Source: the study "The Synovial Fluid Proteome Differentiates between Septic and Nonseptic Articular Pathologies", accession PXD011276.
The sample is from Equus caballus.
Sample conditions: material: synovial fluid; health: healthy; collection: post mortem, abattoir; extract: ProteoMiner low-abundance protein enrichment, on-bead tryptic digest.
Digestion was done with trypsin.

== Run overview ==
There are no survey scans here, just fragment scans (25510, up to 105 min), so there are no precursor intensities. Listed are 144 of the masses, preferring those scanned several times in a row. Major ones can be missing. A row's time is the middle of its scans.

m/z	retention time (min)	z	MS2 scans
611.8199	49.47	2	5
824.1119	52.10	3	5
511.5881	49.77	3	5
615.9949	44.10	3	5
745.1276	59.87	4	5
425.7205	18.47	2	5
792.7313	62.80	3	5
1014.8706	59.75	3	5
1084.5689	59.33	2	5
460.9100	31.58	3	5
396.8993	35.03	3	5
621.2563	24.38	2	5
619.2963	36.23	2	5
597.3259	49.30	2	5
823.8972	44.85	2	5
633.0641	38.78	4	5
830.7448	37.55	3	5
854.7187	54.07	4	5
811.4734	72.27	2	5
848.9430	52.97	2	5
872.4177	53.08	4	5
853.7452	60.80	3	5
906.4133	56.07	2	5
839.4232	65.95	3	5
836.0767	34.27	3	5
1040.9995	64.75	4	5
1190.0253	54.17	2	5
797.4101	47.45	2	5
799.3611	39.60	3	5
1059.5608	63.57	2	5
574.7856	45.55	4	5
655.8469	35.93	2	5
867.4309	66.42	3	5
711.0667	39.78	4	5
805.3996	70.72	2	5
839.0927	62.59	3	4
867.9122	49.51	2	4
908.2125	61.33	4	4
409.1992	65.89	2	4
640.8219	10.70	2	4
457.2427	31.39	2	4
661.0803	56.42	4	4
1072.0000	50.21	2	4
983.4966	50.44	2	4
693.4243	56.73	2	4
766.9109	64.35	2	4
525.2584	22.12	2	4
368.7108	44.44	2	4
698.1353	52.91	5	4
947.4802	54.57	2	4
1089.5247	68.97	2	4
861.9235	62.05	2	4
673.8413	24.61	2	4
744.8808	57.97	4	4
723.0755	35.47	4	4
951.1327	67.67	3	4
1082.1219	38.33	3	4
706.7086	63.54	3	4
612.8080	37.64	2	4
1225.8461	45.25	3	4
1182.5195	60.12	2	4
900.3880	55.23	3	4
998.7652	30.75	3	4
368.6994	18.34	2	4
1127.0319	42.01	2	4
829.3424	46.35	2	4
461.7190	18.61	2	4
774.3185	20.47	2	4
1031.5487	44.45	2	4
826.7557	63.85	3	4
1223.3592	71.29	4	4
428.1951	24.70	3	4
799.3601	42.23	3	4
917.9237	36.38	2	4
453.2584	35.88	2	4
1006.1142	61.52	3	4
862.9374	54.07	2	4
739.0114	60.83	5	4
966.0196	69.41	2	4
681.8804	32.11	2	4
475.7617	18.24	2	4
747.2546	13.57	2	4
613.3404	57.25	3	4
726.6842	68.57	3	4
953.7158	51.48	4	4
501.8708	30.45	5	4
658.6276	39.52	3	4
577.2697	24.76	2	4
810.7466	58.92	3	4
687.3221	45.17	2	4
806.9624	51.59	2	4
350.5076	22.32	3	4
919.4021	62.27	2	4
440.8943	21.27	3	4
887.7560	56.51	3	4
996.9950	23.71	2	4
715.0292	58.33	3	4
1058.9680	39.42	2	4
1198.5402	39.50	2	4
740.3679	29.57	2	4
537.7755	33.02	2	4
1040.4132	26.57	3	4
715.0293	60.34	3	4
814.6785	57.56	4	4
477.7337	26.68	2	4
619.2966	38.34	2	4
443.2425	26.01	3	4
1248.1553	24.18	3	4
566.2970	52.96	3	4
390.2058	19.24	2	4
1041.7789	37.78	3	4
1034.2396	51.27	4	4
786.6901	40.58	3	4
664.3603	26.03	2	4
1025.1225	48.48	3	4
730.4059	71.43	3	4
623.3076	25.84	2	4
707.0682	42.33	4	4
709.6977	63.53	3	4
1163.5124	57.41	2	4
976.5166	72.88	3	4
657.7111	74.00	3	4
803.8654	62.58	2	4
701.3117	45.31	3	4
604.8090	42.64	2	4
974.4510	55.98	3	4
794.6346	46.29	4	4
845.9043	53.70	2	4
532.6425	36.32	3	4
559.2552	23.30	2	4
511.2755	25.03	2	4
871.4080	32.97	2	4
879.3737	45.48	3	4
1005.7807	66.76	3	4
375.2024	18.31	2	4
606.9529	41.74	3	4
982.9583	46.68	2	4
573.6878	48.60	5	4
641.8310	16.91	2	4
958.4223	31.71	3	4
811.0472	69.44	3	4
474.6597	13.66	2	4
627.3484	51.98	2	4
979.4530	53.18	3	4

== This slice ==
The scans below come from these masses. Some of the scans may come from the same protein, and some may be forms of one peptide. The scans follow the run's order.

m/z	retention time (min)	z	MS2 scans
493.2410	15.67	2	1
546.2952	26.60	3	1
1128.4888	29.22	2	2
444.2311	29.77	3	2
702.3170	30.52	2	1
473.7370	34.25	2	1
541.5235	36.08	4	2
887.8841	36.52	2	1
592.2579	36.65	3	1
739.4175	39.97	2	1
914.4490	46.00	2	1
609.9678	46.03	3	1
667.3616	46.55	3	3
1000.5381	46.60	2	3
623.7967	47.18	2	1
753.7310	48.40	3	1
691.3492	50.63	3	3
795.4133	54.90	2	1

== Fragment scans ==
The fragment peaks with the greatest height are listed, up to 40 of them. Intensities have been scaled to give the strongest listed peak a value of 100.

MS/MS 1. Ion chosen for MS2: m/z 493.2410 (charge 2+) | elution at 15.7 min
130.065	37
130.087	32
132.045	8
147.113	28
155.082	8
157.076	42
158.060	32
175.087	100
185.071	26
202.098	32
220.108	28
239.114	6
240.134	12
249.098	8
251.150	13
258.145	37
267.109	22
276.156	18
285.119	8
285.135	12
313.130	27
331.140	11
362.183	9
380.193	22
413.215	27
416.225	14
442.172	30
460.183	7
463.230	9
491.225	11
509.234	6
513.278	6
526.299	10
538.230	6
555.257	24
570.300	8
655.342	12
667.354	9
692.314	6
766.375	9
Top hit: W(+15.99)QELHEK (prob. 75%); another sequence or form (prob. 25%)
Peak identities: 130.087: y1-NH3 | 147.113: y1 | 175.087: a1 | 239.114: HE-CO internal | 249.098: HE-H2O internal | 251.150: LH internal | 258.145: y2-H2O | 267.109: HE internal | 276.156: y2 | 313.130: b2-H2O | 331.140: b2 | 362.183: ELH-H2O internal | 380.193: ELH internal | 413.215: y3 | 442.172: b3-H2O | 460.183: b3 | 509.234: ELHE internal | 526.299: y4 | 555.257: b4-H2O | 655.342: y5 | 692.314: b5-H2O | 766.375: y6-NH3

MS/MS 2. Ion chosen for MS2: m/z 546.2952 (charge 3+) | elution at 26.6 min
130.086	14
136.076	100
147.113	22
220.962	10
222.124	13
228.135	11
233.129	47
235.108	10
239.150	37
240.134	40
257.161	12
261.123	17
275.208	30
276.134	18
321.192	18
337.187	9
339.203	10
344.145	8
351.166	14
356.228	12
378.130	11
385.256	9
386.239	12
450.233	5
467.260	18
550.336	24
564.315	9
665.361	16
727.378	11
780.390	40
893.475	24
Top hit: QKVQPYLDDFQKK (prob. 99%)
Peak identities: 130.086: y1-NH3 | 136.076: imm. Y | 147.113: y1 | 228.135: VQ internal | 233.129: PY-CO internal | 239.150: b2-H2O | 240.134: b2-NH3 | 257.161: b2 | 261.123: PY internal | 275.208: y2 | 276.134: FQ internal | 339.203: b3-NH3 | 344.145: LDD internal | 356.228: b3 | 378.130: DDF internal | 385.256: y3-H2O | 386.239: y3-NH3 | 467.260: b4-NH3 | 550.336: y4 | 564.315: b5-NH3 | 665.361: y5 | 727.378: b6-NH3 | 780.390: y6 | 893.475: y7

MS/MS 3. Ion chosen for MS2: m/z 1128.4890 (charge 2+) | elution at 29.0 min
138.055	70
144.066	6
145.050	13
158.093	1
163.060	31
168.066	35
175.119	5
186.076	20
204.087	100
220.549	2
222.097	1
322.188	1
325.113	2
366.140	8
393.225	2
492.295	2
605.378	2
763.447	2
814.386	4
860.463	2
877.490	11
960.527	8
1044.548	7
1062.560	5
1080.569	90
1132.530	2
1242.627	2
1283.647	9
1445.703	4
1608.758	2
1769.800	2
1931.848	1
Top hit: N(+1378.48)GTLVAFR (prob. 90%)
Peak identities: 138.055: oxonium HexNAc fragment | 144.066: oxonium HexNAc fragment | 158.093: y1-NH3 | 168.066: oxonium HexNAc-2H2O | 175.119: y1 | 186.076: oxonium HexNAc-H2O | 204.087: oxonium HexNAc | 322.188: y2 | 366.140: oxonium HexHexNAc | 393.225: y3 | 492.295: y4 | 605.378: y5 | 763.447: y7 | 877.490: Y0 | 1080.569: Y1 | 1283.647: Y2 | 1445.703: Y3 | 1769.800: Y5

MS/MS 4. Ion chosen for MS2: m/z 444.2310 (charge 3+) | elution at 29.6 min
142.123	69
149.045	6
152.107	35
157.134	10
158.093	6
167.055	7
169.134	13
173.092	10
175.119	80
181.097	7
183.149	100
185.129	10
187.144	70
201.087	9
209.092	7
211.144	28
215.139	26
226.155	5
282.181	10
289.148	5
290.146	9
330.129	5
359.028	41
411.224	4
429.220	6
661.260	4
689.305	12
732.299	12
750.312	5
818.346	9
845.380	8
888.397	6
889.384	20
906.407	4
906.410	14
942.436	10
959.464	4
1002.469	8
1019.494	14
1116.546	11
Top hit: LTPLAEEMRDR (prob. 99%)
Peak identities: 157.134: LA-CO internal | 158.093: y1-NH3 | 173.092: AE-CO internal | 175.119: y1 | 183.149: PL-CO internal | 185.129: LA internal | 187.144: a2 | 201.087: AE internal | 211.144: PL internal | 215.139: b2 | 282.181: PLA internal | 289.148: y4^2 | 290.146: y2 | 330.129: AEE internal | 411.224: PLAE internal | 429.220: y3-NH3 | 689.305: y5-NH3 | 818.346: y6-NH3 | 888.397: y7-H2O | 889.384: y7-NH3 | 906.410: y7 | 1002.469: y8-NH3 | 1019.494: y8 | 1116.546: y9

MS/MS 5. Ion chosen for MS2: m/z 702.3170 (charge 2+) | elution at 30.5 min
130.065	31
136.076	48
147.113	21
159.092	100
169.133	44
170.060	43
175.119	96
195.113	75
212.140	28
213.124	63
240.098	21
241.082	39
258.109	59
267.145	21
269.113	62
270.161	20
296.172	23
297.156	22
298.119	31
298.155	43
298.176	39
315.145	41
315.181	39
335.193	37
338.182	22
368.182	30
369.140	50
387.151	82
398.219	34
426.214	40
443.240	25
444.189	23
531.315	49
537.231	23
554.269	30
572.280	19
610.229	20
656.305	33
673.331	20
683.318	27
Top hit: KWQEEVEVYR plus a calcium ion in place of two protons (+37.947 Da), site not determined (prob. 75%); WKQEEVEVYR, carrying a calcium ion in place of two protons (+37.947 Da) at an undetermined site (prob. 15%)
The peaks leave doubt about the order of one residue pair.
Peak identities, assuming the first: 136.076: imm. Y | 159.092: imm. W | 175.119: y1 | 298.155: b2-NH3 | 315.181: b2 | 338.182: y2 | 426.214: b3-NH3 | 443.240: b3 | 610.229: b4

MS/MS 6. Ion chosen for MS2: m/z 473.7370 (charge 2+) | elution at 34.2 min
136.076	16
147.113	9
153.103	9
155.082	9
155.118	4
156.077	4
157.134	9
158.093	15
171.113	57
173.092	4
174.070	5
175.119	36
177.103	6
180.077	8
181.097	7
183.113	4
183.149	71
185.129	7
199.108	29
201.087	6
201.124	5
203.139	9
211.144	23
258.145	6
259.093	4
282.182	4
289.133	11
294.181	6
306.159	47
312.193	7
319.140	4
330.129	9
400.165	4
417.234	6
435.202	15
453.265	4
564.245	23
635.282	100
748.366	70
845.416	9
Top hit: TPLAEEMR (prob. 99%)
Peak identities: 157.134: LA-CO internal | 158.093: y1-NH3 | 171.113: a2 | 173.092: AE-CO internal | 175.119: y1 | 181.097: b2-H2O | 183.149: PL-CO internal | 185.129: LA internal | 199.108: b2 | 201.087: AE internal | 211.144: PL internal | 259.093: EE internal | 282.182: PLA internal | 289.133: y2-NH3 | 294.181: b3-H2O | 306.159: y2 | 312.193: b3 | 330.129: AEE internal | 435.202: y3 | 564.245: y4 | 635.282: y5 | 748.366: y6 | 845.416: y7

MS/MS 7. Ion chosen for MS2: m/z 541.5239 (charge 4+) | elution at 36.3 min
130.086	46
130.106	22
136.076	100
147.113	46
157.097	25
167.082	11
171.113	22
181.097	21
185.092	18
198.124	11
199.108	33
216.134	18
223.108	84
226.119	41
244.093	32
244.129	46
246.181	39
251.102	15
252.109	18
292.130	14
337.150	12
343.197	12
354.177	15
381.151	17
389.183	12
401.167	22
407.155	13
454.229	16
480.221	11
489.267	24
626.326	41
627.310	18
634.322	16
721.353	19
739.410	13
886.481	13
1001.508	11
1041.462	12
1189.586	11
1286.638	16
Top hit: (+57.02)-VSYQDKVPSTDFLHNEVK (prob. 90%)
Peak identities: 130.086: y1-NH3 | 136.076: imm. Y | 147.113: y1 | 157.097: b1 | 167.082: PS-H2O internal | 185.092: PS internal | 216.134: a2 | 223.108: SY-CO internal | 226.119: b2-H2O | 244.093: QD internal | 244.129: b2 | 246.181: y2 | 251.102: SY internal | 252.109: HN internal | 292.130: YQ internal | 343.197: DKV internal | 381.151: HNE internal | 389.183: b3-H2O | 401.167: PSTD internal | 407.155: YQD internal | 480.221: HNEV internal | 489.267: y4 | 626.326: y5 | 739.410: y6 | 886.481: y7 | 1001.508: y8 | 1189.586: y10 | 1286.638: y11

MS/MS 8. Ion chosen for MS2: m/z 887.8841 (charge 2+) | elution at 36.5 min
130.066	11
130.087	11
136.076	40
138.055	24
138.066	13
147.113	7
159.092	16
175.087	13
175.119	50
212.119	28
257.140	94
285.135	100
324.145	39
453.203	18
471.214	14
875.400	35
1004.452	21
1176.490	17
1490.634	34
Top hit: HFWQGDEPQSSWDR (prob. 90%)
Peak identities: 159.092: imm. W | 175.119: y1 | 257.140: a2 | 285.135: b2 | 453.203: b3-H2O | 471.214: b3 | 875.400: y7 | 1004.452: y8 | 1176.490: y10 | 1490.634: y12

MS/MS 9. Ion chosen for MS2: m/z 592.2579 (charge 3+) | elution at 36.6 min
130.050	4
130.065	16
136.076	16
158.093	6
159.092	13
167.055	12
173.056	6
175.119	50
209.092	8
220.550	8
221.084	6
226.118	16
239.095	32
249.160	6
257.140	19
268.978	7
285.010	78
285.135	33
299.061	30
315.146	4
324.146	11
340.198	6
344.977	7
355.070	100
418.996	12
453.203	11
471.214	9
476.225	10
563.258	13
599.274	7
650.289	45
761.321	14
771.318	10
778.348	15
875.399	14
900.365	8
The same neutral mass as scan 8, at another charge and at about the same time. Shared peaks include scan 8's b2, b3, y1 and y7.
Top hit: HFWQGDEPQSSWDR (prob. 99%)
Peak identities: 158.093: y1-NH3 | 159.092: imm. W | 173.056: GD internal | 175.119: y1 | 226.118: PQ internal | 257.140: a2 | 285.135: b2 | 315.146: WQ internal | 453.203: b3-H2O | 471.214: b3 | 476.225: y3 | 563.258: y4 | 599.274: b4 | 650.289: y5 | 761.321: y6-NH3 | 771.318: b6 | 778.348: y6 | 875.399: y7 | 900.365: b7

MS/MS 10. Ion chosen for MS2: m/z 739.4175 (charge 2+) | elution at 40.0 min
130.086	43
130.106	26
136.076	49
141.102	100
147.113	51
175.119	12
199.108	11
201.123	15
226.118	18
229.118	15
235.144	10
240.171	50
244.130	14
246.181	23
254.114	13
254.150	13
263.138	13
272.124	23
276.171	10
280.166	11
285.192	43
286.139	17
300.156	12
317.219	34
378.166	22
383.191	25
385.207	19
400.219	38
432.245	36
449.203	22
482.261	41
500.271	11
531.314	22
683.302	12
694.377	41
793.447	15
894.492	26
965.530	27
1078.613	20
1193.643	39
Top hit: (+57.02)-VKDLATVYVDAVK (prob. 65%); VK(+57.02)DLATVYVDAVK (prob. 5%); another sequence or form (prob. 30%)
The doubt is over which residue is modified.
Peak identities, assuming the first: 130.086: y1-NH3 | 136.076: imm. Y | 147.113: y1 | 201.123: TV internal | 229.118: DL internal | 235.144: VY-CO internal | 244.130: KD internal | 246.181: y2 | 263.138: VY internal | 285.192: b2 | 286.139: VDA internal | 300.156: DLA internal | 317.219: y3 | 378.166: YVD internal | 383.191: b3-NH3 | 385.207: VDAV internal | 400.219: b3 | 432.245: y4 | 449.203: YVDA internal | 531.314: y5 | 694.377: y6 | 793.447: y7 | 894.492: y8 | 965.530: y9 | 1078.613: y10 | 1193.643: y11

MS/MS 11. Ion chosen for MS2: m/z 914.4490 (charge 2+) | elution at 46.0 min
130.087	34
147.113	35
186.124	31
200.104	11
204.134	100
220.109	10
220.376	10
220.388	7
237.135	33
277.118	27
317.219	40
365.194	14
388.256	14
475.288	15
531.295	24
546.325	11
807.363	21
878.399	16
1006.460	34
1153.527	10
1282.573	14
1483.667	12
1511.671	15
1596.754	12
Top hit: DSGREYVAQFEASALGK (prob. 99%)
Peak identities: 130.087: y1-NH3 | 147.113: y1 | 186.124: y2-H2O | 200.104: AQ internal | 204.134: y2 | 277.118: FE internal | 317.219: y3 | 388.256: y4 | 475.288: y5 | 546.325: y6 | 807.363: b7 | 878.399: b8 | 1006.460: b9 | 1153.527: b10 | 1282.573: b11 | 1511.671: b14

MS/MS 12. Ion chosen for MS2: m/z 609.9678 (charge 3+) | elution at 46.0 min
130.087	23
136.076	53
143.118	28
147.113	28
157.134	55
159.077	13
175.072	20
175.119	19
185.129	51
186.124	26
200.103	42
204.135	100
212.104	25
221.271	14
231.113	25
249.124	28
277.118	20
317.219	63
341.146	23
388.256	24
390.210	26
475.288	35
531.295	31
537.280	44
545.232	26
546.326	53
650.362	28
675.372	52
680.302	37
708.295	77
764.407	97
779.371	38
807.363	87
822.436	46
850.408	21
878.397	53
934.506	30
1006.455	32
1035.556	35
The same neutral mass as scan 11, in a different charge state and at about the same time. Shared peaks include that scan's b8, b9, y1, y2, y3, y4, y5 and y6.
Top hit: DSGREYVAQFEASALGK (prob. 99%)
Peak identities: 130.087: y1-NH3 | 136.076: imm. Y | 147.113: y1 | 157.134: AL-CO internal | 159.077: AS internal | 175.072: a2 | 185.129: AL internal | 186.124: y2-H2O | 200.103: AQ internal | 204.135: y2 | 249.124: FE-CO internal | 277.118: FE internal | 317.219: y3 | 388.256: y4 | 475.288: y5 | 545.232: b5 | 546.326: y6 | 675.372: y7 | 680.302: a6 | 708.295: b6 | 779.371: a7 | 807.363: b7 | 822.436: y8 | 850.408: a8 | 878.397: b8 | 1006.455: b9

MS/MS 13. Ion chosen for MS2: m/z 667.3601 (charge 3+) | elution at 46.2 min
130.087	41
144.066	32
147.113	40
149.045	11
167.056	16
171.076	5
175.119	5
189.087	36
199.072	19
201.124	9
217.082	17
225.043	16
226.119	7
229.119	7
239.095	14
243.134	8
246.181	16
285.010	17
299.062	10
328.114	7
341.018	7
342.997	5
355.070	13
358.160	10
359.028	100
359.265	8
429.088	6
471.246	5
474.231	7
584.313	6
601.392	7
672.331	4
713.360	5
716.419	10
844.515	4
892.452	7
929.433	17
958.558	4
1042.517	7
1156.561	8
Top hit: DTEGLRQELNKDLELVK (prob. 99%)
Peak identities: 130.087: y1-NH3 | 147.113: y1 | 189.087: a2 | 199.072: b2-H2O | 201.124: DL-CO internal | 217.082: b2 | 229.119: DL internal | 243.134: EL internal | 246.181: y2 | 328.114: b3-H2O | 358.160: DLE internal | 359.265: y3 | 471.246: DLEL internal | 601.392: y5 | 672.331: b6 | 716.419: y6 | 844.515: y7 | 929.433: b8 | 958.558: y8 | 1042.517: b9 | 1156.561: b10

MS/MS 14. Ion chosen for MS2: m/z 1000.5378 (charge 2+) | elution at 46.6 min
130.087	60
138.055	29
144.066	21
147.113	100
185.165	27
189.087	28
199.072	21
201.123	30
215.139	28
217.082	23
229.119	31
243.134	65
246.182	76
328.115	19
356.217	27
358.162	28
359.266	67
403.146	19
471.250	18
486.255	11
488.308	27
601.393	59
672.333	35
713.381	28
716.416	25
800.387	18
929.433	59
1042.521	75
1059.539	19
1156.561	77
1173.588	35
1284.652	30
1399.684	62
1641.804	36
The same neutral mass as scan 13, in a different charge state and at about the same time. The peaks in common include scan 13's b8, b9, b10, y1, y2, y3, y5 and y6.
Top hit: DTEGLRQELNKDLELVK (prob. 99%)
Peak identities: 130.087: y1-NH3 | 147.113: y1 | 189.087: a2 | 199.072: b2-H2O | 201.123: DL-CO internal | 215.139: EL-CO internal | 217.082: b2 | 229.119: DL internal | 243.134: EL internal | 246.182: y2 | 328.115: b3-H2O | 356.217: LEL internal | 358.162: DLE internal | 359.266: y3 | 403.146: b4 | 486.255: KDLE internal | 488.308: y4 | 601.393: y5 | 672.333: b6 | 716.416: y6 | 800.387: b7 | 929.433: b8 | 1042.521: b9 | 1156.561: b10 | 1284.652: b11 | 1399.684: b12 | 1641.804: b14

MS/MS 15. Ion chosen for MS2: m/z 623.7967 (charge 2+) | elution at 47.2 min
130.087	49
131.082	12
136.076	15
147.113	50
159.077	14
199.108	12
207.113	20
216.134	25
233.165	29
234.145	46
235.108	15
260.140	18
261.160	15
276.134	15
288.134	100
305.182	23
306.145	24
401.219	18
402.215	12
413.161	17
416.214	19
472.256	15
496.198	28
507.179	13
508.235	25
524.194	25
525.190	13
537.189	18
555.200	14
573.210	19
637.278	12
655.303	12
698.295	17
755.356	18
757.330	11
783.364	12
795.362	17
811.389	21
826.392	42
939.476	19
Top hit: ASFLAAIDEASK and an aluminium ion in place of three protons (+23.958 Da), position not fixed by the fragments (prob. 90%)
Peak identities: 130.087: y1-NH3 | 131.082: a2 | 147.113: y1 | 159.077: b2 | 207.113: SF-CO internal | 216.134: y2-H2O | 233.165: FL-CO internal | 234.145: y2 | 235.108: SF internal | 261.160: FL internal | 288.134: b3-H2O | 305.182: y3 | 306.145: b3 | 401.219: b4-H2O | 416.214: y4-H2O | 472.256: b5-H2O | 555.200: y5-H2O | 573.210: y5 | 757.330: y7 | 795.362: b8-H2O

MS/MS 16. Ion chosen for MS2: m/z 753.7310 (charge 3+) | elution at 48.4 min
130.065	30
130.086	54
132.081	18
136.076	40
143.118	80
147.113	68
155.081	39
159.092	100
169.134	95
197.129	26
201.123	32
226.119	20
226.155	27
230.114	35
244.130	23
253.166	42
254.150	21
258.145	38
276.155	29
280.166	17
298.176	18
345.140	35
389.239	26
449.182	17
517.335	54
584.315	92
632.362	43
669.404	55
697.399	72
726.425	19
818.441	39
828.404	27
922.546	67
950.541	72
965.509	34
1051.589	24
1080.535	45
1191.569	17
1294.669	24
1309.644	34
Top hit: (+57.02)-LREQLGPVTQDFWDKLEK (prob. 35%); LRE(+57.02)QLGPVTQDFWDKLEK (prob. 25%); another sequence or form (prob. 40%)
The doubt is over which residue is modified.
Peak identities, assuming the first: 130.086: y1-NH3 | 143.118: a1 | 147.113: y1 | 155.081: GP internal | 159.092: imm. W | 169.134: PV-CO internal | 197.129: PV internal | 201.123: VT internal | 230.114: TQ internal | 244.130: DK internal | 254.150: GPV internal | 258.145: y2-H2O | 276.155: y2 | 280.166: PVT-H2O internal | 298.176: PVT internal | 345.140: TQD internal | 389.239: y3 | 449.182: DFW internal | 517.335: y4 | 584.315: b4 | 632.362: y5 | 669.404: a5 | 697.399: b5 | 818.441: y6 | 922.546: a8 | 950.541: b8 | 965.509: y7 | 1051.589: b9 | 1080.535: y8 | 1191.569: y9-NH3 | 1294.669: b11 | 1309.644: y10

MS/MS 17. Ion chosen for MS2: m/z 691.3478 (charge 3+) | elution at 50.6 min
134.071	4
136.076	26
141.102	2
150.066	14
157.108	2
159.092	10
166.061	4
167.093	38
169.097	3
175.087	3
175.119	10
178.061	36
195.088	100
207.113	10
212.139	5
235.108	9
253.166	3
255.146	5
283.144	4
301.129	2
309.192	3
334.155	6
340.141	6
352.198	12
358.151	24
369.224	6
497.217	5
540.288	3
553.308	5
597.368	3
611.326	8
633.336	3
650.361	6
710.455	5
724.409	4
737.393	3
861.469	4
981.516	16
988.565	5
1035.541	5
Top hit: GHYFWMLRPFSPPSPPR (prob. 99%)
Peak identities: 136.076: imm. Y | 157.108: y1-H2O | 159.092: imm. W | 167.093: a2 | 175.119: y1 | 195.088: b2 | 207.113: FS-CO internal | 235.108: FS internal | 255.146: y2-NH3 | 301.129: HY internal | 334.155: FW internal | 340.141: b3-H2O | 352.198: y3-NH3 | 358.151: b3 | 369.224: y3 | 497.217: YFW internal | 553.308: y5 | 633.336: y6-NH3 | 650.361: y6 | 737.393: y7 | 981.516: y9

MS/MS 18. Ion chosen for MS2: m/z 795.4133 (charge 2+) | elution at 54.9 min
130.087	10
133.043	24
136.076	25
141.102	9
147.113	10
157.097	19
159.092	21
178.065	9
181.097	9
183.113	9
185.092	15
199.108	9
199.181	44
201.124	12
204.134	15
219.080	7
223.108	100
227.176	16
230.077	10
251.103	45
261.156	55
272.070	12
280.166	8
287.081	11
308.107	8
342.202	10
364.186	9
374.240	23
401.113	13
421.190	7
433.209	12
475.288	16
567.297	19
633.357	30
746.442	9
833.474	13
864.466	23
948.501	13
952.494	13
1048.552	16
Top hit: no reliable match

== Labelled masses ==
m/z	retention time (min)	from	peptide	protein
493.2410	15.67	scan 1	W(+15.99)QELHEK (uncertain)	APOA1, if the peptide is right
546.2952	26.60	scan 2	QKVQPYLDDFQKK	APOA1
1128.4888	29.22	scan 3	N(+1378.48)GTLVAFR	SMB domain-containing protein (F6VTD3)
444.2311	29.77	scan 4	LTPLAEEMRDR	APOA1
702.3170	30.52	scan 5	KWQEEVEVYR plus a calcium ion in place of two protons (+37.947 Da), site not determined (uncertain)	APOA1, if the peptide is right
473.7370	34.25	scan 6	TPLAEEMR	APOA1
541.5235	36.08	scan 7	(+57.02)-VSYQDKVPSTDFLHNEVK	SMB domain-containing protein (F6VTD3)
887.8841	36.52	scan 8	HFWQGDEPQSSWDR	APOA1
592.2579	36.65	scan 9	HFWQGDEPQSSWDR	APOA1
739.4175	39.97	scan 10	(+57.02)-VKDLATVYVDAVK (uncertain)	APOA1, if the peptide is right
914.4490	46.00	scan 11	DSGREYVAQFEASALGK	APOA1
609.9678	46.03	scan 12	DSGREYVAQFEASALGK	APOA1
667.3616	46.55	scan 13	DTEGLRQELNKDLELVK	APOA1
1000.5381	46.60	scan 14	DTEGLRQELNKDLELVK	APOA1
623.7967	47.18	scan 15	ASFLAAIDEASK with an aluminium ion in place of three protons (+23.958 Da); the site is not settled	APOA1
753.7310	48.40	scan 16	(+57.02)-LREQLGPVTQDFWDKLEK (only a guess)	APOA1, if the peptide is right
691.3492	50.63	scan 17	GHYFWMLRPFSPPSPPR	SMB domain-containing protein (F6VTD3)
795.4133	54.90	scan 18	unlabelled	-

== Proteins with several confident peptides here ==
- Scans 2, 4, 6, 8, 9, 11, 12, 13, 14 and 15: 7 peptides of Apolipoprotein A-I (APOA1, A0A9L0RR06). These scans cover residues 20-33, 47-63, 101-130, 149-159 and 235-246 of its 251 residues. Scans 1, 5, 10 and 16 may belong here too.
- Scans 3, 7 and 17: 3 peptides of SMB domain-containing protein (F6VTD3). These scans cover residues 125-149 and 291-308 of its 374 residues.